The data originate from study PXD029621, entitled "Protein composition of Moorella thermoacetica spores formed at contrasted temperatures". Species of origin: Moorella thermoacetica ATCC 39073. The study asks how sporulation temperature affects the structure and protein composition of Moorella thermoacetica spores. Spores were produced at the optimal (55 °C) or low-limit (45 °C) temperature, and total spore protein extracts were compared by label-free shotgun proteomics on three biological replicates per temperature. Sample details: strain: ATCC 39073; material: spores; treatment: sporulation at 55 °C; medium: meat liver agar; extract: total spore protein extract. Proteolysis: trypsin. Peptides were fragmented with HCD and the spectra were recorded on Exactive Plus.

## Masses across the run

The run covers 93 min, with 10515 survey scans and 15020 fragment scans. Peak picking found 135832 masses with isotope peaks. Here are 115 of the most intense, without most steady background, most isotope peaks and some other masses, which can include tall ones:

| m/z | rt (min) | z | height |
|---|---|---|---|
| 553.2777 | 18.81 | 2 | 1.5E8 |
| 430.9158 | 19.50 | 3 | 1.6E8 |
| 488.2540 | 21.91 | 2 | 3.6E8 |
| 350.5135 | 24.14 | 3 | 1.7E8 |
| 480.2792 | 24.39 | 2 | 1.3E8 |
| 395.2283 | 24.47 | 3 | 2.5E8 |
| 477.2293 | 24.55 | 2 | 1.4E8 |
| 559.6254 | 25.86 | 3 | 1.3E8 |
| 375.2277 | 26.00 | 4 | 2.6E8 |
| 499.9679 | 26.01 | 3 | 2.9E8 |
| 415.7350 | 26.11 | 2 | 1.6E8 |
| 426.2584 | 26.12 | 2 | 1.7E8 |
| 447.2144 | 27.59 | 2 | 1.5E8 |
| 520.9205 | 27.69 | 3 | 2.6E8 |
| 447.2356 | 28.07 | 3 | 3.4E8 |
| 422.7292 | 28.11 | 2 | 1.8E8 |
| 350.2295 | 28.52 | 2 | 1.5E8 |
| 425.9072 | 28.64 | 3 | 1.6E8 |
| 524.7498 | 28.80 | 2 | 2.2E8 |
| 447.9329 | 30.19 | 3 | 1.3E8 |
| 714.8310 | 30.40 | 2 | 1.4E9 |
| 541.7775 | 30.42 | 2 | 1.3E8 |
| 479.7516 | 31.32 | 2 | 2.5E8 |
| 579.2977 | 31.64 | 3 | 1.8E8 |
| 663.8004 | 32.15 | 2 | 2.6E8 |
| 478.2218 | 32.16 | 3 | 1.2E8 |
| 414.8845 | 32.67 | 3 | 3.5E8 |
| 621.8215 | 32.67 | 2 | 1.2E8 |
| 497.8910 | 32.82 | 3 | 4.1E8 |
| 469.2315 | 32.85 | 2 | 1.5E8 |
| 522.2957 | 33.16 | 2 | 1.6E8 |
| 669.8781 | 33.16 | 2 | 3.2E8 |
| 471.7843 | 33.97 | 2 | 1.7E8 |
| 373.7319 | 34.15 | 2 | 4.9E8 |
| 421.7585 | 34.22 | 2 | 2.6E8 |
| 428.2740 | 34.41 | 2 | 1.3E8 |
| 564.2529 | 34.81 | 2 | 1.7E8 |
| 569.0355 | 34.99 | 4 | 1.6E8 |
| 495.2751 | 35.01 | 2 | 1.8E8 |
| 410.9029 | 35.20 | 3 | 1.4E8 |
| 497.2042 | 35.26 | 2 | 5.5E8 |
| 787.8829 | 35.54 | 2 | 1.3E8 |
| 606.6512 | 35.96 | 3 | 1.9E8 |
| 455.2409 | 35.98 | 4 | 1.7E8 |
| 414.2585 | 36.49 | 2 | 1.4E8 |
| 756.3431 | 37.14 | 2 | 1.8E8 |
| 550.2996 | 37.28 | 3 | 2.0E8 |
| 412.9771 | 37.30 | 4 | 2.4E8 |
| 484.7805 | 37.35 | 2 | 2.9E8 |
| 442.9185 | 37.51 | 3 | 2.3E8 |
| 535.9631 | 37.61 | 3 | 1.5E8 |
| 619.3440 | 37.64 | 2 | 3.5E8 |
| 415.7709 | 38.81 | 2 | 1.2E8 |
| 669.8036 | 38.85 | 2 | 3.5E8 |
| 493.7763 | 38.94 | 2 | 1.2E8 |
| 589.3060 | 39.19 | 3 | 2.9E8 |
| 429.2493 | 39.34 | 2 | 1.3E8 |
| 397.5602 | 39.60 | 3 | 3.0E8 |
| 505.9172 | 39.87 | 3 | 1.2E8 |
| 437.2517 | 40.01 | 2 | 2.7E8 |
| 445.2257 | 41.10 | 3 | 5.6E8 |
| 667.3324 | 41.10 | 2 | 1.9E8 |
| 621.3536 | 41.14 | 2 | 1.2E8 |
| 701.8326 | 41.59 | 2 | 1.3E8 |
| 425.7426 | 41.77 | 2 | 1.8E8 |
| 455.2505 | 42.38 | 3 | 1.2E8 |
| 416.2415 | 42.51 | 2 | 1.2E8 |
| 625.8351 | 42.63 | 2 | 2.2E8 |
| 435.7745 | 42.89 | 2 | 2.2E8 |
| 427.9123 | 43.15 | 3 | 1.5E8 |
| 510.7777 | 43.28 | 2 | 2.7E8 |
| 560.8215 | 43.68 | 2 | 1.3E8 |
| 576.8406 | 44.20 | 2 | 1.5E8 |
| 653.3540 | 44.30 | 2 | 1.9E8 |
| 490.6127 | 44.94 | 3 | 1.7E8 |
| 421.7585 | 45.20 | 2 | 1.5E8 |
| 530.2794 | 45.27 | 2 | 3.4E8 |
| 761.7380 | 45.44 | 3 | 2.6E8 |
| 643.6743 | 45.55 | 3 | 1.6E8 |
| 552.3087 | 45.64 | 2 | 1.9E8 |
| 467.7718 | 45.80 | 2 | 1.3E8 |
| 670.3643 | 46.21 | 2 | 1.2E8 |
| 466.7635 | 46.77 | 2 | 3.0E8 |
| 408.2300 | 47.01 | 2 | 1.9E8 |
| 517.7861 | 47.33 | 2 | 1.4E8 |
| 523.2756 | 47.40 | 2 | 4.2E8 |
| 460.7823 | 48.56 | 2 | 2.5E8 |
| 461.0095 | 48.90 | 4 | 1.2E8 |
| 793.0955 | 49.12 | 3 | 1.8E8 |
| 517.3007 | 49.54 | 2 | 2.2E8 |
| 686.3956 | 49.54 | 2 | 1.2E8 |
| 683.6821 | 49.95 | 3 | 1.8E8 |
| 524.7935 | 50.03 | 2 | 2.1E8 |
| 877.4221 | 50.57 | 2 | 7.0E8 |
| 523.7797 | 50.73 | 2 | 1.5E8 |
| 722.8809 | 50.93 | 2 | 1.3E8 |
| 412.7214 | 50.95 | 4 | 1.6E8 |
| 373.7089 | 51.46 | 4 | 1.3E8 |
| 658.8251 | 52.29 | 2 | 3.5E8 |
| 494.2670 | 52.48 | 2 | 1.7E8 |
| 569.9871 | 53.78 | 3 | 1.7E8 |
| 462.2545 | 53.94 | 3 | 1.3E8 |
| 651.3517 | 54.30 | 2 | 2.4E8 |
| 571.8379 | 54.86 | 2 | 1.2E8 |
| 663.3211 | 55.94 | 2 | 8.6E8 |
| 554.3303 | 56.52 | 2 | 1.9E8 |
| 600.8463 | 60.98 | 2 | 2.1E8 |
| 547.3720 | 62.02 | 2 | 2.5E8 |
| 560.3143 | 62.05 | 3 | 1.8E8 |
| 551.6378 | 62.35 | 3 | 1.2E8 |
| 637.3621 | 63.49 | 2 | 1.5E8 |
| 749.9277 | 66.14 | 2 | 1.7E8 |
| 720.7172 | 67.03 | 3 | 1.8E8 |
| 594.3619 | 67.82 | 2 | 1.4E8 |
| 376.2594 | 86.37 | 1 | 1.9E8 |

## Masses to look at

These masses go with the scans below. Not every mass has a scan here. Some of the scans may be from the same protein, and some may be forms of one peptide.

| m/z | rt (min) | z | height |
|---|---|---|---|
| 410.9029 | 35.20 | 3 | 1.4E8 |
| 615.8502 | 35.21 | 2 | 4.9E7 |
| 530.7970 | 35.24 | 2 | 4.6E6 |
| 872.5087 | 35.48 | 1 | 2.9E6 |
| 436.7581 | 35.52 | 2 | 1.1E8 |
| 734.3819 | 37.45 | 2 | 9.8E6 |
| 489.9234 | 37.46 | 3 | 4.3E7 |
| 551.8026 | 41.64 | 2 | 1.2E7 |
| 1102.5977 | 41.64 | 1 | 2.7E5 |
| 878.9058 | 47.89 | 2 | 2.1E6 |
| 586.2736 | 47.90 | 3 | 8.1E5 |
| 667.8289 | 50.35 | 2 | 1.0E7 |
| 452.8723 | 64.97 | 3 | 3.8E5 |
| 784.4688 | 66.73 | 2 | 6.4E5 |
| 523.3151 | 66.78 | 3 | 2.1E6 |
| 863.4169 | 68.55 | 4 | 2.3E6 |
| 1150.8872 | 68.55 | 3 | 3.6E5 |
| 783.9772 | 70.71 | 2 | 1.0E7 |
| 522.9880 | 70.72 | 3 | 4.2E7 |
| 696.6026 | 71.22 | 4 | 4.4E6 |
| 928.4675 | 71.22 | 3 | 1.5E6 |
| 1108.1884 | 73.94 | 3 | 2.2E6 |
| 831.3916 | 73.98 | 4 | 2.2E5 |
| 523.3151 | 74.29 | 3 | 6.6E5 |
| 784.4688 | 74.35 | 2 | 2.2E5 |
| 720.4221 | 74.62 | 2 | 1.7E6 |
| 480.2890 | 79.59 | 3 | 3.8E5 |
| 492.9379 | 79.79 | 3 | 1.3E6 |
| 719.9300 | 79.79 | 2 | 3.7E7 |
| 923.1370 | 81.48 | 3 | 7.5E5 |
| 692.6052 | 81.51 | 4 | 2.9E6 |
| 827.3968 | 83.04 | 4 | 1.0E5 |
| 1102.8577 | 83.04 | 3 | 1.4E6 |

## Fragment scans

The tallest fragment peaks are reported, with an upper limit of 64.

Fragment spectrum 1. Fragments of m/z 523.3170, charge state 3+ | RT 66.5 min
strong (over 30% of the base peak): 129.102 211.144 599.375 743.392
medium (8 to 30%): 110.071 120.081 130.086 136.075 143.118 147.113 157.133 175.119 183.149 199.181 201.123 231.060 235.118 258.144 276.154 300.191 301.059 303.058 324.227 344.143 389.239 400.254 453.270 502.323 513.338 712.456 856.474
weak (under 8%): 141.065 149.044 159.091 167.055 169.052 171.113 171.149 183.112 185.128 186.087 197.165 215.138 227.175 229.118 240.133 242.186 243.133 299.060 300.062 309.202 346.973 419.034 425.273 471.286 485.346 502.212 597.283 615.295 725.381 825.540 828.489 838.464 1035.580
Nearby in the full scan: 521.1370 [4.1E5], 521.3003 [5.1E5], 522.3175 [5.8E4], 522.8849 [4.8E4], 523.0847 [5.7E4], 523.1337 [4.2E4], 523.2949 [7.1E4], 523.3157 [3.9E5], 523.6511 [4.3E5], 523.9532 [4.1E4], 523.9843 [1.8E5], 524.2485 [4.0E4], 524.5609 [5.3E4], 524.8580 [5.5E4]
Explained peaks: {"y1": 147.113, "y2": 276.154, "y3": 389.239, "y4": 502.323, "y5": 599.375, "y5²⁺": 300.191, "y6": 712.456, "y7": 825.540, "b2": 242.186, "b4": 400.254, "b5": 513.338, "b7": 743.392, "b8": 856.474, "y1-H2O": 129.102, "y1-NH3": 130.086, "y2-H2O": 258.144, "b7-H2O": 725.381, "b8-H2O": 838.464, "a5": 485.346, "int. AI-CO": 157.133, "int. IS-H2O": 183.112, "int. LP-CO": 183.149, "int. AI": 185.128, "int. LL-CO": 199.181, "int. IS": 201.123, "int. LP": 211.144, "int. LE-CO": 215.138, "int. LL": 227.175, "int. IN[Deamidated]": 229.118, "int. N[Deamidated]D": 231.060, "int. LE": 243.133, "int. LLP": 324.227, "int. IN[Deamidated]D": 344.143, "int. PLLE": 453.270}
ID: KISAIN[Deamidated]DLLPLLEK, 98%

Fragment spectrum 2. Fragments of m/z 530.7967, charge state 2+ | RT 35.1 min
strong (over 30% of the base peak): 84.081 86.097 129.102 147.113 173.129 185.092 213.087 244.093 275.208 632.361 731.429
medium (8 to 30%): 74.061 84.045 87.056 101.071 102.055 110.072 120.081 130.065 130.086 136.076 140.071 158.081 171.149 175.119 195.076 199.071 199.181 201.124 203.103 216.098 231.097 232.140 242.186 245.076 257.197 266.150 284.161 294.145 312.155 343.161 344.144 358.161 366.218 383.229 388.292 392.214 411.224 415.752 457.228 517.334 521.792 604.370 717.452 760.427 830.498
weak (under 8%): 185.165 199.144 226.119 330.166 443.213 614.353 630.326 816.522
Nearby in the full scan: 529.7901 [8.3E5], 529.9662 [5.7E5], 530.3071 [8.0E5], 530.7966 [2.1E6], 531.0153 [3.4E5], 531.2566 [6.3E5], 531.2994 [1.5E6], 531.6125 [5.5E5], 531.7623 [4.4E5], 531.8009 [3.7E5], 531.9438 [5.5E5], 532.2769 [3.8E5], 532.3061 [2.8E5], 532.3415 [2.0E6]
Explained peaks: {"y1": 147.113, "y2": 275.208, "y3": 388.292, "y4": 517.334, "y5": 632.361, "y6": 731.429, "y6²⁺": 366.218, "y7": 830.498, "y7²⁺": 415.752, "b2": 231.097, "b3": 330.166, "y1-H2O": 129.102, "y1-NH3": 130.086, "y2-H2O": 257.197, "y5-H2O": 614.353, "b2-H2O": 213.087, "b3-H2O": 312.155, "b4-H2O": 411.224, "a1": 102.055, "a2": 203.103, "precursor-H2O²⁺": 521.792, "int. VV-CO": 171.149, "int. TV-CO": 173.129, "int. VV": 199.144, "int. TV": 201.124, "int. IK": 242.186, "int. DE": 245.076, "int. VDE": 344.144, "int. DEI": 358.161, "int. VVDE": 443.213, "int. VDEI": 457.228, "immonium T": 74.061, "immonium E-H2O": 84.045, "immonium K-NH3": 84.081, "immonium L/I": 86.097}
ID: ETVVDEIKK, 99%

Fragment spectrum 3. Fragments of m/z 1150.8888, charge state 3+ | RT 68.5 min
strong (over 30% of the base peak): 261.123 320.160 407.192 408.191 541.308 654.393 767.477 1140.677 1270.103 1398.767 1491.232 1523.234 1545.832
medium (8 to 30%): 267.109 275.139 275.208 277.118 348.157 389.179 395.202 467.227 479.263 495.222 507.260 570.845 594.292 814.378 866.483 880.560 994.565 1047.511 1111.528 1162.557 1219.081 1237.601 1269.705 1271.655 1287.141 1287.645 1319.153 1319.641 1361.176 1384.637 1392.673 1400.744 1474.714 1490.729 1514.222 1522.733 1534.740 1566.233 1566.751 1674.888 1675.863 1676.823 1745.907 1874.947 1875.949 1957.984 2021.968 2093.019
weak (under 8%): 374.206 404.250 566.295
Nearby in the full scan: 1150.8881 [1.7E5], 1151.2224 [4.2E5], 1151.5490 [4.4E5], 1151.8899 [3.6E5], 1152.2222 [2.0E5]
Explained peaks: {"y2": 275.208, "y3": 404.250, "y4": 541.308, "y5": 654.393, "y6": 767.477, "y7": 880.560, "y9": 1140.677, "y9²⁺": 570.845, "y11": 1398.767, "y12": 1545.832, "y14": 1745.907, "y15": 1874.947, "y17": 2093.019, "y18²⁺": 1111.528, "y20²⁺": 1219.081, "y23²⁺": 1392.673, "y25²⁺": 1522.733, "b3": 320.160, "b4": 407.192, "b7": 814.378, "y16-CH4SO": 1957.984, "y25-CH4SO²⁺": 1490.729, "y25-NH3²⁺": 1514.222, "b4-H2O": 389.179, "int. PY": 261.123, "int. HE": 267.109, "int. EF": 277.118, "int. SPY": 348.157, "int. PYI": 374.206, "int. HEK": 395.202, "int. PYF": 408.191, "int. SPYF": 495.222, "int. PYFV": 507.260, "y25-CH4SO²⁺ 13C": 1491.232, "y25²⁺ 13C": 1523.234, "y15 13C": 1875.949}
ID: GYVSPYFVTNTEAM[Oxidation]EAEFEEPYILIHEKK, 99%

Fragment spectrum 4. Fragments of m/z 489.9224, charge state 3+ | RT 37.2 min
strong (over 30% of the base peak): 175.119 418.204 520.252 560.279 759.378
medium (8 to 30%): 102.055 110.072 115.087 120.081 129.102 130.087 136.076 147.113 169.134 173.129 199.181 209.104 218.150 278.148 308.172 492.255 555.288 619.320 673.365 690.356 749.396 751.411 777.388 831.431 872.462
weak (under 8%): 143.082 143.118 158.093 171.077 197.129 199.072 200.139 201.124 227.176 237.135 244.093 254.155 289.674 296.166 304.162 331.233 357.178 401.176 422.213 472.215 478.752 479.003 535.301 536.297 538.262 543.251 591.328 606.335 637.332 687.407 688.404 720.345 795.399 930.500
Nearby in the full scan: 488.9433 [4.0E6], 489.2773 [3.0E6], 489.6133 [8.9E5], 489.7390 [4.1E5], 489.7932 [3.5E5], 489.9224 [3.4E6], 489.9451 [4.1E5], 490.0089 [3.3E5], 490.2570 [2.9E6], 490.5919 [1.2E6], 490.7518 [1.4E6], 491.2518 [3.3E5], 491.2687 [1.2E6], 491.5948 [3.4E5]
Explained peaks: {"y1": 175.119, "y2": 304.162, "y3": 418.204, "y5": 560.279, "y6": 673.365, "y8": 831.431, "y9": 930.500, "b5": 538.262, "b6": 637.332, "b8": 795.399, "y1-NH3": 158.093, "y3-NH3": 401.176, "y4-NH3": 472.215, "y5-NH3": 543.251, "b2-H2O": 199.072, "b5-H2O": 520.252, "b6-H2O": 619.320, "b7-H2O": 690.356, "b8-H2O": 777.388, "a1": 102.055, "int. AA-CO": 115.087, "int. AA": 143.082, "int. SI-CO": 173.129, "int. SI": 201.124, "int. AH": 209.104, "int. HV": 237.135, "int. NE": 244.093, "int. AHV": 308.172, "immonium H": 110.072}
ID: ESIAHVASIAANER, 99%

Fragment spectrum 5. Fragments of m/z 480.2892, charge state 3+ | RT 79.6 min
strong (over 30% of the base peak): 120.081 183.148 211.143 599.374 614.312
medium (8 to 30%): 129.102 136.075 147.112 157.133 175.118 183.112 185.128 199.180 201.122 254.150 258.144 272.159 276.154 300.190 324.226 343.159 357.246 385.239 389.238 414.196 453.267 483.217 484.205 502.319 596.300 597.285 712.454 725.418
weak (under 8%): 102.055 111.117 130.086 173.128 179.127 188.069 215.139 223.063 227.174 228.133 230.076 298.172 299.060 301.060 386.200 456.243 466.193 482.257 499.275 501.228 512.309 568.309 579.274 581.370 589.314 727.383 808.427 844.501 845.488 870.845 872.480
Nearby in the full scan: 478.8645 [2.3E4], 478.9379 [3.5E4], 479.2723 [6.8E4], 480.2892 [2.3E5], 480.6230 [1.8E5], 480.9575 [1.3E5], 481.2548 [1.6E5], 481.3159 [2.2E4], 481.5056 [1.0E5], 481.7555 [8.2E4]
Relative to scan 1, this peptide measures about 129.08 Da lighter. Recurring here: scan 1's y1, y2, y3, y4, y5, y5²⁺ and y6. Moved by the same mass: that scan's b7 to 614.312 (b6 here).
Explained peaks: {"y1": 147.112, "y2": 276.154, "y3": 389.238, "y4": 502.319, "y5": 599.374, "y5²⁺": 300.190, "y6": 712.454, "b2": 201.122, "b3": 272.159, "b4": 385.239, "b6": 614.312, "y1-H2O": 129.102, "y1-NH3": 130.086, "y2-H2O": 258.144, "b2-H2O": 183.112, "b3-H2O": 254.150, "b5-NH3": 482.257, "b6-H2O": 596.300, "b6-NH3": 597.285, "a2": 173.128, "a4": 357.246, "int. AI-CO": 157.133, "int. LP-CO": 183.148, "int. AI": 185.128, "int. LL-CO": 199.180, "int. LP": 211.143, "int. LL": 227.174, "int. IN": 228.133, "int. ND": 230.076, "int. LLP": 324.226, "int. IND": 343.159, "int. SAIN": 386.200, "int. AIND": 414.196, "int. PLLE": 453.267, "int. INDL": 456.243, "immonium E": 102.055}
ID: ISAINDLLPLLEK, 99%

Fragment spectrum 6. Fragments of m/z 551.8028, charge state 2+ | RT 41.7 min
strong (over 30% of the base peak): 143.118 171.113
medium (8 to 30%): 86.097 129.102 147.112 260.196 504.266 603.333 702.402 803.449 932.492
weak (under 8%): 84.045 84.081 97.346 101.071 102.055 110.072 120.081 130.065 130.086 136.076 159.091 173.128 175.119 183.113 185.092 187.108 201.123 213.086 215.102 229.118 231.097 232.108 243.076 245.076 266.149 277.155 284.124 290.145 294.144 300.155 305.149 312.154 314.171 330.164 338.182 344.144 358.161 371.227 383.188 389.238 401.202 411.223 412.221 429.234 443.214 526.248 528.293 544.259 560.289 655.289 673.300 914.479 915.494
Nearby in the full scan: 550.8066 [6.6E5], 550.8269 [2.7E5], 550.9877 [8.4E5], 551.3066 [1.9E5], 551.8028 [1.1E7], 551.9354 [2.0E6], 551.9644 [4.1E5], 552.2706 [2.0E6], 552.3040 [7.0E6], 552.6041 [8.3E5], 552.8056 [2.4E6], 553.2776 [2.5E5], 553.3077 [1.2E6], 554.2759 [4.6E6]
Explained peaks: {"y1": 147.112, "y2": 260.196, "y3": 389.238, "y4": 504.266, "y5": 603.333, "y6": 702.402, "y7": 803.449, "y8": 932.492, "b2": 171.113, "b3": 300.155, "b4": 401.202, "y1-H2O": 129.102, "y1-NH3": 130.086, "y3-H2O": 371.227, "y8-H2O": 914.479, "b4-H2O": 383.188, "a2": 143.118, "int. TV-CO": 173.128, "int. TV-H2O": 183.113, "int. VD-CO": 187.108, "int. TV": 201.123, "int. ET-H2O": 213.086, "int. VD": 215.102, "int. VE": 229.118, "int. ET": 231.097, "int. DE": 245.076, "int. VET-H2O": 312.154, "int. VVD": 314.171, "int. VET": 330.164, "int. VDE": 344.144, "int. DEI": 358.161, "int. VETV": 429.234, "int. VVDE": 443.214, "immonium E-H2O": 84.045, "immonium K-NH3": 84.081, "immonium L/I": 86.097, "immonium E": 102.055}
ID: AVETVVDEIK, 99%

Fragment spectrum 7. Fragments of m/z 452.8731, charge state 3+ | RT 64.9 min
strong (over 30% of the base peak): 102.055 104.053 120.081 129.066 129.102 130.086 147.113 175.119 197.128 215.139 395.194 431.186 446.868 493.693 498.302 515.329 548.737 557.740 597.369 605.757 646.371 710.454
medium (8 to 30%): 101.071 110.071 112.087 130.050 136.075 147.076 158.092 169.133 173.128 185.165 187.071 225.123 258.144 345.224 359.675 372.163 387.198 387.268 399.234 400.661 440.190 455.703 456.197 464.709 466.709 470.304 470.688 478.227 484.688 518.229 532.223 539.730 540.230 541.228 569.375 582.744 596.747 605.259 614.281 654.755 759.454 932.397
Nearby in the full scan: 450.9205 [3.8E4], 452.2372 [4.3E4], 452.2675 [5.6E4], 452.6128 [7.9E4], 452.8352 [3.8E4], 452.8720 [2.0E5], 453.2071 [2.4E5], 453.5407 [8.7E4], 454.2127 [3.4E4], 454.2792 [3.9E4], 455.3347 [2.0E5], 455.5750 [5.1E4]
Explained peaks: {"y1": 147.113, "y4": 478.227, "y8²⁺": 464.709, "y10²⁺": 557.740, "y10³⁺": 372.163, "y11²⁺": 614.281, "y1-H2O": 129.102, "y1-NH3": 130.086, "y2-H2O": 258.144, "y8-H2O²⁺": 455.703, "y8-NH3²⁺": 456.197, "y10-H2O²⁺": 548.737, "b2-H2O": 225.123, "b9-H2O": 932.397, "a1": 102.055, "a2": 215.139, "precursor-H2O³⁺": 446.868, "immonium M": 104.053}
ID: EIGELIADAMEK with a calcium ion in place of two protons (+37.947 Da) (unlocalised), 40%

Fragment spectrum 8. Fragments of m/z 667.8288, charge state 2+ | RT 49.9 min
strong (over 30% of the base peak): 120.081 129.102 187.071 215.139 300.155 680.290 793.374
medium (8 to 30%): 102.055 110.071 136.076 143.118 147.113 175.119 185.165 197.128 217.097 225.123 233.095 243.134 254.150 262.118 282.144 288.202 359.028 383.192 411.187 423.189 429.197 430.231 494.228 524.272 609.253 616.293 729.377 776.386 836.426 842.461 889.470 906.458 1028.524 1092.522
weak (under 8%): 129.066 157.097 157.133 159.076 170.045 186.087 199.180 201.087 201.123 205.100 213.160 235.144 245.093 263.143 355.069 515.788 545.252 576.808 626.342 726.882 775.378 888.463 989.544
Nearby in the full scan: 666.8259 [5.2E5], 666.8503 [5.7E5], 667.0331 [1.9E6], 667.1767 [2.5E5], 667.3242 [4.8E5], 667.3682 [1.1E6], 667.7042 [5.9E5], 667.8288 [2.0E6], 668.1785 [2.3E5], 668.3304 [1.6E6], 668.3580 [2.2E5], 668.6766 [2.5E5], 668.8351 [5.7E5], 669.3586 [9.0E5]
Explained peaks: {"y1": 147.113, "y3": 423.189, "y4": 494.228, "y5": 609.253, "y6": 680.290, "y7": 793.374, "y8": 906.458, "y10": 1092.522, "b2": 243.134, "b3": 300.155, "b4": 429.197, "y1-H2O": 129.102, "y4-CH4SO": 430.231, "y5-CH4SO": 545.252, "y6-CH4SO": 616.293, "y7-CH4SO": 729.377, "y8-CH4SO": 842.461, "y10-CH4SO": 1028.524, "b2-H2O": 225.123, "b3-H2O": 282.144, "b4-H2O": 411.187, "b5-H2O": 524.272, "a1": 102.055, "a2": 215.139, "int. GE-CO": 159.076, "int. GE": 187.071}
ID: EIGELIADAM[Oxidation]EK, 99%

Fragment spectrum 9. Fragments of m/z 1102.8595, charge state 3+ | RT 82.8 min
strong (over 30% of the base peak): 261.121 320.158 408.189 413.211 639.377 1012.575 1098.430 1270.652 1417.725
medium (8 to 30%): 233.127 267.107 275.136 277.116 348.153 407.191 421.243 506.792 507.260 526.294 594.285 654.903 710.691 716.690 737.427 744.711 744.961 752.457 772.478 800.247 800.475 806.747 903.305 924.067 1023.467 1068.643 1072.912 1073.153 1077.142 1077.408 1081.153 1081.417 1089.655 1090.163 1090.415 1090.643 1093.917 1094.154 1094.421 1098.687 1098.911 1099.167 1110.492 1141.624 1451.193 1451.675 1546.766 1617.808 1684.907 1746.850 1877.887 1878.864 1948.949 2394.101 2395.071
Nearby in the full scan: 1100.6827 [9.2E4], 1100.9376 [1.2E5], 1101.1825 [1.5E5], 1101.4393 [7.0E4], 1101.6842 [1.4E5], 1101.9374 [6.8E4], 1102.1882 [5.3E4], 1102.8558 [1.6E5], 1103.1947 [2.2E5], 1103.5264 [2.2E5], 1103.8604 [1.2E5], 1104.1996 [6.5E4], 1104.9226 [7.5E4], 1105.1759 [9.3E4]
Explained peaks: {"y3": 413.211, "y4": 526.294, "y5": 639.377, "y6": 752.457, "y8": 1012.575, "y8²⁺": 506.792, "y9": 1141.624, "y10": 1270.652, "y11": 1417.725, "y12": 1546.766, "y13": 1617.808, "y14": 1746.850, "y15": 1877.887, "y20": 2394.101, "b3": 320.158, "b4": 407.191, "int. PY-CO": 233.127, "int. PY": 261.121, "int. HE": 267.107, "int. EF": 277.116, "int. SPY": 348.153, "int. PYF": 408.189, "int. PYFV": 507.260, "int. PYILIH": 737.427}
ID: GYVSPYFVTNTEAMEAEFEEPYILIHEK, 99%

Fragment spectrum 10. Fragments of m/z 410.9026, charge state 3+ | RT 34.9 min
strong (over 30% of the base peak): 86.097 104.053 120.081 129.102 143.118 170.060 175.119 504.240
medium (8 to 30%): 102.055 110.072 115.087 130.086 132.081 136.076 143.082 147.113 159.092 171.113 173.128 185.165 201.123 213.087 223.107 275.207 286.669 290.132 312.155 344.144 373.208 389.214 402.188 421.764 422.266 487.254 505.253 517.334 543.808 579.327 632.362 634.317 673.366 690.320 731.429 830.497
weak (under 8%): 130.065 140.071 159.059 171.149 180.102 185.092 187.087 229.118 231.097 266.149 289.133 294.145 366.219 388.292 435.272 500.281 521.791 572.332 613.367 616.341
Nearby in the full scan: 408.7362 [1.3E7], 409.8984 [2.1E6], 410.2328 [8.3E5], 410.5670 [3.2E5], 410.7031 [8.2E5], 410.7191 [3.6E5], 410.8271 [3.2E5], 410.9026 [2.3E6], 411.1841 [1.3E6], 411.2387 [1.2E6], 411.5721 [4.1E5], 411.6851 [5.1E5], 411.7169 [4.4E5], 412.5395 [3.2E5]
Against scan 6, this peptide measures about 128.09 Da heavier. The peaks in common include scan 6's b2 and y1. Moved by the same mass: scan 6's y2 to 388.292 (y3 here), y3 to 517.334 (y4 here), y4 to 632.362 (y5 here), y5 to 731.429 (y6 here), y6 to 830.497 (y7 here).
Explained peaks: {"y1": 147.113, "y2": 275.207, "y3": 388.292, "y4": 517.334, "y5": 632.362, "y6": 731.429, "y6²⁺": 366.219, "y7": 830.497, "b2": 171.113, "y1-H2O": 129.102, "y1-NH3": 130.086, "y9-H2O²⁺": 521.791, "a2": 143.118, "int. VDE": 344.144, "immonium L/I": 86.097, "immonium E": 102.055}
ID: AVETVVDEIKK, 99%

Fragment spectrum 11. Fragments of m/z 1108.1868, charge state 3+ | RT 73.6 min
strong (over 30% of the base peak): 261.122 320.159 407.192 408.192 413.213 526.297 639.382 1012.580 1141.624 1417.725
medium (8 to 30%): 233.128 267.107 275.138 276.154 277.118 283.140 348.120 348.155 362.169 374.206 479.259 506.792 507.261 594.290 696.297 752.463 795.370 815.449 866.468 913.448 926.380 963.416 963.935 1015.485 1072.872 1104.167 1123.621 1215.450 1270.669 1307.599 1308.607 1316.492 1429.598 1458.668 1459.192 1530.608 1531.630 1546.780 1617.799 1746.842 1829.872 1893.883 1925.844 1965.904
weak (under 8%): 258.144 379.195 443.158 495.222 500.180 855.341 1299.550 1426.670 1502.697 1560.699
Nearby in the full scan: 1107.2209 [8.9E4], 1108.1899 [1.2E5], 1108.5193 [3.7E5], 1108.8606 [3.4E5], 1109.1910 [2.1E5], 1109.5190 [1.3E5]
Relative to scan 9, the neutral mass is about 15.98 Da heavier. The peaks in common include that scan's y8, y8²⁺, y9, y10, y11, y12, y13 and y14. Shifted by that mass: that scan's y15 to 1893.883.
Explained peaks: {"y2": 276.154, "y3": 413.213, "y4": 526.297, "y5": 639.382, "y6": 752.463, "y8": 1012.580, "y8²⁺": 506.792, "y9": 1141.624, "y10": 1270.669, "y11": 1417.725, "y12": 1546.780, "y13": 1617.799, "y14": 1746.842, "y15": 1893.883, "y24²⁺": 1458.668, "b3": 320.159, "b4": 407.192, "b8": 913.448, "y2-H2O": 258.144, "y9-H2O": 1123.621, "a4": 379.195, "int. PY-CO": 233.128, "int. PY": 261.122, "int. HE": 267.107, "int. EF": 277.118, "int. EAM[Oxidation]": 348.120, "int. SPY": 348.155, "int. PYI": 374.206, "int. PYF": 408.192, "int. SPYF": 495.222, "int. PYFV": 507.261}
ID: GYVSPYFVTNTEAM[Oxidation]EAEFEEPYILIHEK, 99%

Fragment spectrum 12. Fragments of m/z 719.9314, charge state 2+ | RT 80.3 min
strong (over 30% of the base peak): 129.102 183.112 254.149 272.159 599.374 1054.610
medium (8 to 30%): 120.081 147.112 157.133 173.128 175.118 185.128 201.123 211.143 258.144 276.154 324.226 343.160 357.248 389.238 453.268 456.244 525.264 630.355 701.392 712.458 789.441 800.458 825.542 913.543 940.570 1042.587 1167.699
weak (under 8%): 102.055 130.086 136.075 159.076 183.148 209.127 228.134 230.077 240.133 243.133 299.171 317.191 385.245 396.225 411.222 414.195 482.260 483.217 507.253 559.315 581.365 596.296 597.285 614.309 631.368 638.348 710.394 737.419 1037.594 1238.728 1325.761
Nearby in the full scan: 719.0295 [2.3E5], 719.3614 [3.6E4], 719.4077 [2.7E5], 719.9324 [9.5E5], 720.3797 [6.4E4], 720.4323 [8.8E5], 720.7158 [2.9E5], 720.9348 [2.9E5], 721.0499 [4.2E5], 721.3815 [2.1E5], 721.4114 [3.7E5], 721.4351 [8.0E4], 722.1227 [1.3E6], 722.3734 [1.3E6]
The same neutral mass as scan 5, in a different charge state. The peaks in common include scan 5's b3, b4, b6, y1, y2, y3, y5 and y6.
Explained peaks: {"y1": 147.112, "y2": 276.154, "y3": 389.238, "y5": 599.374, "y6": 712.458, "y7": 825.542, "y8": 940.570, "y9": 1054.610, "y10": 1167.699, "y11": 1238.728, "y12": 1325.761, "b2": 201.123, "b3": 272.159, "b4": 385.245, "b6": 614.309, "y1-H2O": 129.102, "y1-NH3": 130.086, "y2-H2O": 258.144, "y5-H2O": 581.365, "b2-H2O": 183.112, "b3-H2O": 254.149, "b5-NH3": 482.260, "b6-H2O": 596.296, "b6-NH3": 597.285, "a2": 173.128, "a4": 357.248, "int. AI-CO": 157.133, "int. SA": 159.076, "int. LP-CO": 183.148, "int. AI": 185.128, "int. LP": 211.143, "int. IN": 228.134, "int. ND": 230.077, "int. LE": 243.133, "int. AIN": 299.171, "int. LLP": 324.226, "int. IND": 343.160, "int. AIND": 414.195, "int. PLLE": 453.268, "int. INDL": 456.244, "immonium E": 102.055}
ID: ISAINDLLPLLEK, 99%

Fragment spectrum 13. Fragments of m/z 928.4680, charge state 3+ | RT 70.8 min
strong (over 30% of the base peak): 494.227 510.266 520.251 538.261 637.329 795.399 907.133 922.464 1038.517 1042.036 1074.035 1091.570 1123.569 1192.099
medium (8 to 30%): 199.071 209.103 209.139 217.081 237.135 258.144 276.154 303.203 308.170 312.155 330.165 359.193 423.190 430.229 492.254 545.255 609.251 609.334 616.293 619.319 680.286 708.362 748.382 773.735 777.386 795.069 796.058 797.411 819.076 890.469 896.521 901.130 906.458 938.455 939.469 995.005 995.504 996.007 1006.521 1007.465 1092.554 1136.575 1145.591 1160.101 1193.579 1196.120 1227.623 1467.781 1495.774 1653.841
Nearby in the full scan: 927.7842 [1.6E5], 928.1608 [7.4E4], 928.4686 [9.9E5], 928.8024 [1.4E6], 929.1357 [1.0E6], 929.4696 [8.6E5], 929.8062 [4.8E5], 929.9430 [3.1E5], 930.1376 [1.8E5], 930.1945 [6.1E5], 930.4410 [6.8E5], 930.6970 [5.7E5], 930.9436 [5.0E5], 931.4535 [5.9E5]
Relative to scan 8, this peptide measures about 1448.74 Da heavier. The peaks in common include scan 8's y3, y4, y5, y6 and y8.
Explained peaks: {"y2": 276.154, "y3": 423.190, "y4": 494.227, "y5": 609.251, "y6": 680.286, "y8": 906.458, "y17²⁺": 938.455, "y18²⁺": 995.005, "y19²⁺": 1038.517, "y20²⁺": 1074.035, "y21²⁺": 1123.569, "y22²⁺": 1192.099, "y23²⁺": 1227.623, "b2": 217.081, "b3": 330.165, "b5": 538.261, "b6": 637.329, "b7": 708.362, "b8": 795.399, "b18²⁺": 939.469, "b19²⁺": 996.007, "b22²⁺": 1145.591, "y2-H2O": 258.144, "y3-CH4SO": 359.193, "y4-CH4SO": 430.229, "y5-CH4SO": 545.255, "y6-CH4SO": 616.293, "y19-CH4SO²⁺": 1006.521, "y20-CH4SO²⁺": 1042.036, "y21-CH4SO²⁺": 1091.570, "y22-CH4SO²⁺": 1160.101, "b2-H2O": 199.071, "b3-H2O": 312.155, "b5-H2O": 520.251, "b6-H2O": 619.319, "b8-H2O": 777.386, "b9-H2O": 890.469, "b22-H2O²⁺": 1136.575, "a5": 510.266, "a6": 609.334, "precursor-CH4SO³⁺": 907.133, "precursor-H2O³⁺": 922.464, "int. AH": 209.103, "int. HV-CO": 209.139, "int. HV": 237.135, "int. AHV": 308.170, "y18²⁺ 13C": 995.504}
ID: ESIAHVASIAANEREIGELIADAM[Oxidation]EK, 99%

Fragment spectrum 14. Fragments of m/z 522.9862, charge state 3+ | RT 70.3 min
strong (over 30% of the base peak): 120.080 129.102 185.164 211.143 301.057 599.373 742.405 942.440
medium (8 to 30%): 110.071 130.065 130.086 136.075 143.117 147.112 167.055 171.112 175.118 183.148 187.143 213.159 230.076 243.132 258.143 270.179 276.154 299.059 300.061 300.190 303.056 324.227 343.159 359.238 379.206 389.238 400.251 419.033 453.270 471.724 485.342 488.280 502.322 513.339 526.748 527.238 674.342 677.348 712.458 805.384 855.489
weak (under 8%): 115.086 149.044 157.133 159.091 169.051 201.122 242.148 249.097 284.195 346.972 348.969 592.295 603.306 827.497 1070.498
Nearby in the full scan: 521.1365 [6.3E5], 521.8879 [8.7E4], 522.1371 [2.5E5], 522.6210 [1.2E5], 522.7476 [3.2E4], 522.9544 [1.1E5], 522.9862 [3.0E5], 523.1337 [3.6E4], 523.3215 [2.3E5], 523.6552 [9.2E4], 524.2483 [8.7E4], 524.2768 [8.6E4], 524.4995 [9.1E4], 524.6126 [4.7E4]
Relative to scan 1, this peptide measures about 0.99 Da lighter. Recurring here: scan 1's b5, y1, y2, y3, y4, y5, y5²⁺ and y6. Moved by the same mass: scan 1's b7 to 742.405, b8 to 855.489.
Explained peaks: {"y1": 147.112, "y2": 276.154, "y3": 389.238, "y4": 502.322, "y5": 599.373, "y5²⁺": 300.190, "y6": 712.458, "b4": 400.251, "b5": 513.339, "b7": 742.405, "b8": 855.489, "y1-H2O": 129.102, "y1-NH3": 130.086, "y2-H2O": 258.143, "a5": 485.342, "a8": 827.497, "int. LLP": 324.227, "int. IND": 343.159, "int. PLLE": 453.270}
ID: KISAINDLLPLLEK, 99%

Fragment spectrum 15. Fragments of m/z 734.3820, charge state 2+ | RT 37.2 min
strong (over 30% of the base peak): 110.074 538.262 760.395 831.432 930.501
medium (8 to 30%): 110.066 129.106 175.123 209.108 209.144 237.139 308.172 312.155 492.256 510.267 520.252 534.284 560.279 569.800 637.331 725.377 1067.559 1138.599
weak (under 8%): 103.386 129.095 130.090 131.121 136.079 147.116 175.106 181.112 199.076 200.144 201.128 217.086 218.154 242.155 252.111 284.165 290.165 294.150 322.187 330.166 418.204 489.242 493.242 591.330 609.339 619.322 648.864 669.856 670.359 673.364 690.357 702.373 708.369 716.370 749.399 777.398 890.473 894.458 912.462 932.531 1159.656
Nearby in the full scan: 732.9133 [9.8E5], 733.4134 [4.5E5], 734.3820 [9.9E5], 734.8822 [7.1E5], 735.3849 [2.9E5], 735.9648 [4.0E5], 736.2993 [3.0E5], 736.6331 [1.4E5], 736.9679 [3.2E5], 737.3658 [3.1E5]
The same neutral mass as scan 4, at another charge and at about the same time. Shared peaks include scan 4's b5, b6, y3, y5, y6, y8 and y9.
Explained peaks: {"y3": 418.204, "y4": 489.242, "y5": 560.279, "y6": 673.364, "y7": 760.395, "y8": 831.432, "y9": 930.501, "y10": 1067.559, "y10²⁺": 534.284, "y11": 1138.599, "y11²⁺": 569.800, "y13²⁺": 669.856, "b3": 330.166, "b5": 538.262, "b6": 637.331, "b7": 708.369, "b3-H2O": 312.155, "b5-H2O": 520.252, "b6-H2O": 619.322, "b7-H2O": 690.357, "b9-H2O": 890.473, "a5": 510.267, "a6": 609.339, "precursor-H2O²⁺": 725.377, "int. AHV": 308.172, "int. IAH": 322.187, "y13²⁺ 13C": 670.359}
ID: ESIAHVASIAANER, 99%

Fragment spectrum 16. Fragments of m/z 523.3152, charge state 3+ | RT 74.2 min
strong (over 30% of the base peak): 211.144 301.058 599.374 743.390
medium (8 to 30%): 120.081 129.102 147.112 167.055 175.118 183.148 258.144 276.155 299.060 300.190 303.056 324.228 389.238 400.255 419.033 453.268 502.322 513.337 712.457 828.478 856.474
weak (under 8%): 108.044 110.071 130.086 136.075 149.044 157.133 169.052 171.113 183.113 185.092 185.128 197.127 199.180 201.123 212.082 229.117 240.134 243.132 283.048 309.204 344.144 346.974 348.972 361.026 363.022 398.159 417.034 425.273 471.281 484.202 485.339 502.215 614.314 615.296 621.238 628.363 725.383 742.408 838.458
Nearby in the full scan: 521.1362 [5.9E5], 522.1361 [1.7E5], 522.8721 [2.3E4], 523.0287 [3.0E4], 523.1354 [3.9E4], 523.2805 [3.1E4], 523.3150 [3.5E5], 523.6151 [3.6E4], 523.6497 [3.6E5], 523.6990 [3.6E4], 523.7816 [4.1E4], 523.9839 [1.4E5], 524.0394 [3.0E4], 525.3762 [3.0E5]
Same precursor as scan 1, but 8 min later. Recurring here: scan 1's b8, y1, y2, y3, y4, y5, y5²⁺ and y6.
Explained peaks: {"y1": 147.112, "y2": 276.155, "y3": 389.238, "y4": 502.322, "y5": 599.374, "y5²⁺": 300.190, "y6": 712.457, "b4": 400.255, "b5": 513.337, "b6": 628.363, "b7": 743.390, "b8": 856.474, "y1-H2O": 129.102, "y1-NH3": 130.086, "y2-H2O": 258.144, "b7-H2O": 725.383, "b8-H2O": 838.458, "a5": 485.339, "a8": 828.478, "int. AI-CO": 157.133, "int. IS-H2O": 183.113, "int. LP-CO": 183.148, "int. AI": 185.128, "int. IS": 201.123, "int. LP": 211.144, "int. IN[Deamidated]": 229.117, "int. LE": 243.132, "int. LLP": 324.228, "int. IN[Deamidated]D": 344.144, "int. PLLE": 453.268}
ID: KISAIN[Deamidated]DLLPLLEK, 99%

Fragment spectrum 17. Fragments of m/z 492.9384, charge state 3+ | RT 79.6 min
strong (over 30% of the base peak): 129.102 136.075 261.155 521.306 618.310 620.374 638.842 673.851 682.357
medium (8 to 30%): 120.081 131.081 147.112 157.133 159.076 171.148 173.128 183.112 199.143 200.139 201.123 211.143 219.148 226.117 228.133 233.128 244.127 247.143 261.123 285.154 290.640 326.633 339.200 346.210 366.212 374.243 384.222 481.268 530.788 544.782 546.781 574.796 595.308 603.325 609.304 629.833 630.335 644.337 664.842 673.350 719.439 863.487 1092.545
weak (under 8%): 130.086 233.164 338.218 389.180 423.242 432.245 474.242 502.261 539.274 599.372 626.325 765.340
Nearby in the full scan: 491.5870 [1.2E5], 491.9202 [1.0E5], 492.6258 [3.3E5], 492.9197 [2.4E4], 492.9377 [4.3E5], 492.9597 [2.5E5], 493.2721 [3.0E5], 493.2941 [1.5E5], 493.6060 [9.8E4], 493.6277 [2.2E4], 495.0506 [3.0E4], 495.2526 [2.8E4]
Explained peaks: no assignments
ID: unknown

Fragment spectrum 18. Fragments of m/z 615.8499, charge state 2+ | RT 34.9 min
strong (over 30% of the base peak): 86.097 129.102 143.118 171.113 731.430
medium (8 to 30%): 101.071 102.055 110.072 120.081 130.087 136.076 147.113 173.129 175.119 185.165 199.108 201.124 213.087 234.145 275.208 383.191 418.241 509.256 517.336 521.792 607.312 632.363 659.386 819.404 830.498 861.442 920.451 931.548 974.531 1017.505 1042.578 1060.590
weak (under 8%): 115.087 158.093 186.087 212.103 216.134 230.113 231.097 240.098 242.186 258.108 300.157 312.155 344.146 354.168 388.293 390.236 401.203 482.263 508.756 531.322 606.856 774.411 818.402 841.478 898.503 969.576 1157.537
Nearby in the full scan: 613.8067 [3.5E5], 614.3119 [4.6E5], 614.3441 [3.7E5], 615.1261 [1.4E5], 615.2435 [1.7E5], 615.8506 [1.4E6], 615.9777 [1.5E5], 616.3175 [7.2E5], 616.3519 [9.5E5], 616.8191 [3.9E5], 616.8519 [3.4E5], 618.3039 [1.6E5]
Same neutral mass as scan 10, at another charge and at about the same time. Shared peaks include scan 10's b2, y1, y2, y3, y4, y5, y6 and y7.
Explained peaks: {"y1": 147.113, "y2": 275.208, "y3": 388.293, "y4": 517.336, "y5": 632.363, "y6": 731.430, "y7": 830.498, "y8": 931.548, "y9": 1060.590, "b2": 171.113, "b3": 300.157, "b4": 401.203, "y1-H2O": 129.102, "y1-NH3": 130.087, "y9-H2O": 1042.578, "y9-H2O²⁺": 521.792, "b4-H2O": 383.191, "b5-H2O": 482.263, "a2": 143.118, "int. TV-CO": 173.129, "int. TV": 201.124, "int. ET-H2O": 213.087, "int. ET": 231.097, "int. IK": 242.186, "int. VDE": 344.146, "immonium L/I": 86.097, "immonium E": 102.055}
ID: AVETVVDEIKK, 99%
Apparently also in the isolation window: QELSDQIGSVR, charge 2, m/z 616.32; its peaks: y1 175.119, b2 258.108, y4 418.241, y5 531.322, y6 659.386, y7 774.411, y8 861.442, y9 974.531

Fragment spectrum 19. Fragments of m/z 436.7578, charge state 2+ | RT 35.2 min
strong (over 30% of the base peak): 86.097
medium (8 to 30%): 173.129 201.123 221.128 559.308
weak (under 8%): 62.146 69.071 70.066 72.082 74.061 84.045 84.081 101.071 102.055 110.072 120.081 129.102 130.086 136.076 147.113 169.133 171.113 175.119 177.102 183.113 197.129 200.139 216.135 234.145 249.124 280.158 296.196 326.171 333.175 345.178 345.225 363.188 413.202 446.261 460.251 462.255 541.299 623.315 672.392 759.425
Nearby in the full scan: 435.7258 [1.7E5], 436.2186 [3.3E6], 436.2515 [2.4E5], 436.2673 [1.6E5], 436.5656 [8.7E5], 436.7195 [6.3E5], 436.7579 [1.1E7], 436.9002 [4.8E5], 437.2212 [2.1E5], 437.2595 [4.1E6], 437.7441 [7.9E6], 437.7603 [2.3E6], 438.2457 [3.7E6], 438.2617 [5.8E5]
Explained peaks: {"y1": 147.113, "y2": 234.145, "y3": 363.188, "y4": 462.255, "y5": 559.308, "y5²⁺": 280.158, "y6": 672.392, "y7": 759.425, "b2": 201.123, "y1-H2O": 129.102, "y1-NH3": 130.086, "y2-H2O": 216.135, "y3-H2O": 345.178, "y5-H2O": 541.299, "b2-H2O": 183.113, "b3-H2O": 296.196, "a2": 173.129, "int. PV-CO": 169.133, "int. PV": 197.129, "int. PVE": 326.171, "int. PVES": 413.202, "immonium P": 70.066, "immonium V": 72.082, "immonium E-H2O": 84.045, "immonium K-NH3": 84.081, "immonium L/I": 86.097, "immonium E": 102.055}
ID: ISIPVESK, 99%

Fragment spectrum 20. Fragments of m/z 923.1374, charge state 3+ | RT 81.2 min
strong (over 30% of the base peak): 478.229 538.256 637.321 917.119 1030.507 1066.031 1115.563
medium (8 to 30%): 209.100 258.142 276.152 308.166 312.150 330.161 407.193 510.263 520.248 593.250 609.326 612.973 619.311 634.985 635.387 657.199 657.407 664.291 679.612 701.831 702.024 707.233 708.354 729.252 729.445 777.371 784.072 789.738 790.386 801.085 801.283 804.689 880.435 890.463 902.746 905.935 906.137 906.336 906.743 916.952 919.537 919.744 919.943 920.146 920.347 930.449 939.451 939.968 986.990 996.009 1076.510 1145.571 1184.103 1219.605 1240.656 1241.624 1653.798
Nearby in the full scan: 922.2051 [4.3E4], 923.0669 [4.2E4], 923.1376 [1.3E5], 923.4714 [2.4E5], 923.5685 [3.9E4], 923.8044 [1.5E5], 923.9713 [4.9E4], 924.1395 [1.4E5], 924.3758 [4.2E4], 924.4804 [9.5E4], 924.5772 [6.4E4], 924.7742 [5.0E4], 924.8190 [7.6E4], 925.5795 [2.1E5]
Relative to scan 13, the neutral mass is about 15.99 Da lighter. The peaks in common include that scan's b3, b5, b6, b7, b18²⁺, b19²⁺, b22²⁺ and y2. Shifted by that mass: scan 13's y3 to 407.193, y4 to 478.229, y5 to 593.250, y6 to 664.291, y8 to 890.463.
Explained peaks: {"y2": 276.152, "y3": 407.193, "y4": 478.229, "y5": 593.250, "y6": 664.291, "y7": 777.371, "y8": 890.463, "y9²⁺": 510.263, "y10": 1076.510, "y17²⁺": 930.449, "y18²⁺": 986.990, "y19²⁺": 1030.507, "y20²⁺": 1066.031, "y21²⁺": 1115.563, "y22²⁺": 1184.103, "y23²⁺": 1219.605, "b3": 330.161, "b5": 538.256, "b6": 637.321, "b7": 708.354, "b18²⁺": 939.451, "b19²⁺": 996.009, "b22²⁺": 1145.571, "y2-H2O": 258.142, "b3-H2O": 312.150, "b5-H2O": 520.248, "b6-H2O": 619.311, "a6": 609.326, "precursor-H2O³⁺": 917.119, "int. AH": 209.100, "int. AHV": 308.166}
ID: ESIAHVASIAANEREIGELIADAMEK, 99%

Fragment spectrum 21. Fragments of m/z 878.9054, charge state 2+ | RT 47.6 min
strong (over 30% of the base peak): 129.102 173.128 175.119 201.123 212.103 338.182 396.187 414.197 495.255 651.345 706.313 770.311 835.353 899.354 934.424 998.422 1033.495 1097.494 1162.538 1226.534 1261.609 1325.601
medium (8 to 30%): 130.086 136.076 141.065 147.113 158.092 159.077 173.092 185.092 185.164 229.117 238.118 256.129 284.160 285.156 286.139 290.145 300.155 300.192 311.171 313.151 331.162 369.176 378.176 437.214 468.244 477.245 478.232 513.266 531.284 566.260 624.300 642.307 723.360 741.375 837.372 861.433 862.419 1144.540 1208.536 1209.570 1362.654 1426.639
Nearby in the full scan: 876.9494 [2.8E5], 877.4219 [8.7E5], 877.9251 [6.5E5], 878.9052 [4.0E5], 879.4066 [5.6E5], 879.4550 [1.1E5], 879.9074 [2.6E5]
Explained peaks: {"y1": 175.119, "y2": 290.145, "y3": 437.214, "y4": 566.260, "y6": 770.311, "y7": 899.354, "y8": 998.422, "y9": 1097.494, "y10": 1226.534, "y11": 1325.601, "y12": 1426.639, "b2": 159.077, "b4": 331.162, "b6": 531.284, "y1-NH3": 158.092, "y6-CH4SO": 706.313, "y7-CH4SO": 835.353, "y8-CH4SO": 934.424, "y9-CH4SO": 1033.495, "y10-CH4SO": 1162.538, "y10-H2O": 1208.536, "y11-CH4SO": 1261.609, "y12-CH4SO": 1362.654, "b2-H2O": 141.065, "b3-H2O": 212.103, "b4-H2O": 313.151, "b5-H2O": 414.197, "b6-H2O": 513.266, "b7-H2O": 642.307, "b8-H2O": 741.375, "int. TA": 173.092, "int. TV-CO": 173.128, "int. TV": 201.123, "int. VE": 229.117, "int. VEG": 286.139}
ID: GTATTVEVVEGM[Oxidation]EFDR, 99%

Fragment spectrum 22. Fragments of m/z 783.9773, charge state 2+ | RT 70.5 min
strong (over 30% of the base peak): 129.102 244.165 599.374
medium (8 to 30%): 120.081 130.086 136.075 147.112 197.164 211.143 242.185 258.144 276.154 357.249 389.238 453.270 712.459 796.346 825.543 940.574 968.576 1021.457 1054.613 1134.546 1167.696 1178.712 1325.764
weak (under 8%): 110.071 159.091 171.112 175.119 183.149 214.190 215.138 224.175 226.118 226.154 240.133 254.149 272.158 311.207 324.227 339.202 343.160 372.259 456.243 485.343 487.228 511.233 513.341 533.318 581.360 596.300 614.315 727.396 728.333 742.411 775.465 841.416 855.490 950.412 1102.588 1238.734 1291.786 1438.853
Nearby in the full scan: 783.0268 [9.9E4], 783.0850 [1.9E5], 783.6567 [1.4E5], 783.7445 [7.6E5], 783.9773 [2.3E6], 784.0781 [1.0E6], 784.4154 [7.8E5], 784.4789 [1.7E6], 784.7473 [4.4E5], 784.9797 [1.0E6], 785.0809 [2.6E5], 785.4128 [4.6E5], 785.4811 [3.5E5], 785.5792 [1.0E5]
The same neutral mass as scan 14, at another charge and at about the same time. The peaks in common include that scan's b5, b7, b8, y1, y2, y3, y5 and y6.
Explained peaks: {"y1": 147.112, "y2": 276.154, "y3": 389.238, "y5": 599.374, "y6": 712.459, "y7": 825.543, "y8": 940.574, "y9": 1054.613, "y10": 1167.696, "y11": 1238.734, "y12": 1325.764, "y13": 1438.853, "b2": 242.185, "b5": 513.341, "b7": 742.411, "b8": 855.490, "b9": 968.576, "b10²⁺": 533.318, "b11": 1178.712, "b12": 1291.786, "y1-H2O": 129.102, "y1-NH3": 130.086, "y2-H2O": 258.144, "y5-H2O": 581.360, "b2-H2O": 224.175, "b3-H2O": 311.207, "a2": 214.190, "a5": 485.343, "precursor-NH3²⁺": 775.465, "int. LP-CO": 183.149, "int. LP": 211.143, "int. ISA-H2O": 254.149, "int. ISA": 272.158, "int. LLP": 324.227, "int. IND": 343.160, "int. PLLE": 453.270, "int. INDL": 456.243}
ID: KISAINDLLPLLEK, 99%
Apparently also in the isolation window: KEFEDFPGAILGTTNC[Carbamidomethyl]VLIPK, charge 3, m/z 783.74; its peaks: y2 244.165, y3 357.249, b6 796.346, b9 1021.457, y10 1102.588, b10 1134.546

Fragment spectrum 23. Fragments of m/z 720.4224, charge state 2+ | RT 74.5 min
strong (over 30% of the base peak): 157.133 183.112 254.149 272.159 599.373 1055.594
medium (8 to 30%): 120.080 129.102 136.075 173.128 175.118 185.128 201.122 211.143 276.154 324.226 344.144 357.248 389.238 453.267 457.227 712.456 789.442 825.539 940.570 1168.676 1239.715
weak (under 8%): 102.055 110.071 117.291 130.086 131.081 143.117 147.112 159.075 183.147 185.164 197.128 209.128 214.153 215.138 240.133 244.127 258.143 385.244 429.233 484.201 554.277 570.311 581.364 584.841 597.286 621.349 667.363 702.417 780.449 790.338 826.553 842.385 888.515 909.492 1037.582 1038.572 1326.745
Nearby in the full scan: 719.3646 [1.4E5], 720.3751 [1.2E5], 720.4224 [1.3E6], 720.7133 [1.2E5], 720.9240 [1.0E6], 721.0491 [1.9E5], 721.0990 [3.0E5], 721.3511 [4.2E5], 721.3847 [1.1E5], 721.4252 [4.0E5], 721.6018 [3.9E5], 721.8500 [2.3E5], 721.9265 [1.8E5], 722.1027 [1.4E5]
Against scan 12, the neutral mass is about 0.98 Da heavier. The peaks in common include that scan's b4, y1, y2, y3, y5, y6, y7 and y8. Moved by the same mass: that scan's y9 to 1055.594, y10 to 1168.676, y11 to 1239.715, y12 to 1326.745.
Explained peaks: {"y1": 147.112, "y2": 276.154, "y3": 389.238, "y5": 599.373, "y6": 712.456, "y7": 825.539, "y8": 940.570, "y9": 1055.594, "y10": 1168.676, "y10²⁺": 584.841, "y11": 1239.715, "y12": 1326.745, "b2": 201.122, "b3": 272.159, "b4": 385.244, "y1-H2O": 129.102, "y1-NH3": 130.086, "y2-H2O": 258.143, "y5-H2O": 581.364, "y9-H2O": 1037.582, "y9-NH3": 1038.572, "b2-H2O": 183.112, "b3-H2O": 254.149, "b6-H2O": 597.286, "a2": 173.128, "a4": 357.248, "int. SA-CO": 131.081, "int. AI-CO": 157.133, "int. SA": 159.075, "int. LP-CO": 183.147, "int. AI": 185.128, "int. LP": 211.143, "int. LLP": 324.226, "int. IN[Deamidated]D": 344.144, "int. PLLE": 453.267, "int. IN[Deamidated]DL": 457.227, "immonium E": 102.055}
ID: ISAIN[Deamidated]DLLPLLEK, 99%

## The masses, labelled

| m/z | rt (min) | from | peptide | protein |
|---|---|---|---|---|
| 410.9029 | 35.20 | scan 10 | AVETVVDEIKK | groEL1 |
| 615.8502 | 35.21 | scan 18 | AVETVVDEIKK | groEL1 |
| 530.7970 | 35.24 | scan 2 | ETVVDEIKK | groEL1 |
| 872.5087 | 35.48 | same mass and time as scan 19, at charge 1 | ISIPVESK | groEL1 |
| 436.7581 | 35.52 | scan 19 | ISIPVESK | groEL1 |
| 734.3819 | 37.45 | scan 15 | ESIAHVASIAANER | groEL1 |
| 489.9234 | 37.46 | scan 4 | ESIAHVASIAANER | groEL1 |
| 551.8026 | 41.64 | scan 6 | AVETVVDEIK | groEL1 |
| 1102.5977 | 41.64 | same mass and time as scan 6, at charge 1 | AVETVVDEIK | groEL1 |
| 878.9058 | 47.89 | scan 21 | GTATTVEVVEGM[Oxidation]EFDR | groEL1 |
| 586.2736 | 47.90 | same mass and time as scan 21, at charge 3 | GTATTVEVVEGM[Oxidation]EFDR | groEL1 |
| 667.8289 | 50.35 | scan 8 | EIGELIADAM[Oxidation]EK | groEL1 |
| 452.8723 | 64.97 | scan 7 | EIGELIADAMEK plus a calcium ion in place of two protons (+37.947 Da), site not determined (only a guess) | groEL1, if the peptide is right |
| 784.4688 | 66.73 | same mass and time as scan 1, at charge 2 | KISAIN[Deamidated]DLLPLLEK | groEL1 |
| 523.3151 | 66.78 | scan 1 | KISAIN[Deamidated]DLLPLLEK | groEL1 |
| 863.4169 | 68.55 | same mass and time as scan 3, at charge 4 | GYVSPYFVTNTEAM[Oxidation]EAEFEEPYILIHEKK | groEL1 |
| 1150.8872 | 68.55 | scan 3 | GYVSPYFVTNTEAM[Oxidation]EAEFEEPYILIHEKK | groEL1 |
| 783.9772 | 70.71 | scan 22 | KISAINDLLPLLEK | groEL1 |
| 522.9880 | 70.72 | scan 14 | KISAINDLLPLLEK | groEL1 |
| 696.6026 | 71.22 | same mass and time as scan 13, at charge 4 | ESIAHVASIAANEREIGELIADAM[Oxidation]EK | groEL1 |
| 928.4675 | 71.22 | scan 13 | ESIAHVASIAANEREIGELIADAM[Oxidation]EK | groEL1 |
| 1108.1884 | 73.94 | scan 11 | GYVSPYFVTNTEAM[Oxidation]EAEFEEPYILIHEK | groEL1 |
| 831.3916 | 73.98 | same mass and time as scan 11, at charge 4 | GYVSPYFVTNTEAM[Oxidation]EAEFEEPYILIHEK | groEL1 |
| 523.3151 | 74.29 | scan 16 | KISAIN[Deamidated]DLLPLLEK | groEL1 |
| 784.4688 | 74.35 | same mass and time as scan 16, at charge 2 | KISAIN[Deamidated]DLLPLLEK | groEL1 |
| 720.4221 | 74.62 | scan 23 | ISAIN[Deamidated]DLLPLLEK | groEL1 |
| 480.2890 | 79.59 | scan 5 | ISAINDLLPLLEK | groEL1 |
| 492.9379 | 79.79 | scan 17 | unassigned | - |
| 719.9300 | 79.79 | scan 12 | ISAINDLLPLLEK | groEL1 |
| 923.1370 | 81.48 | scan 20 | ESIAHVASIAANEREIGELIADAMEK | groEL1 |
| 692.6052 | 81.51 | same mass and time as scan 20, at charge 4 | ESIAHVASIAANEREIGELIADAMEK | groEL1 |
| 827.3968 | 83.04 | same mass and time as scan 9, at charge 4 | GYVSPYFVTNTEAMEAEFEEPYILIHEK | groEL1 |
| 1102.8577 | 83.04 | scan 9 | GYVSPYFVTNTEAMEAEFEEPYILIHEK | groEL1 |

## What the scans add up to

- Scans 1, 2, 3, 4, 5, 6, 8, 9, 10, 11, 12, 13, 14, 15, 16, 18, 19, 20, 21, 22 and 23: 12 peptides of Chaperonin GroEL 1 (groEL1, Q2RL13). These scans cover residues 123-167 and 181-238 of its 539 residues. Scan 7 may belong here too.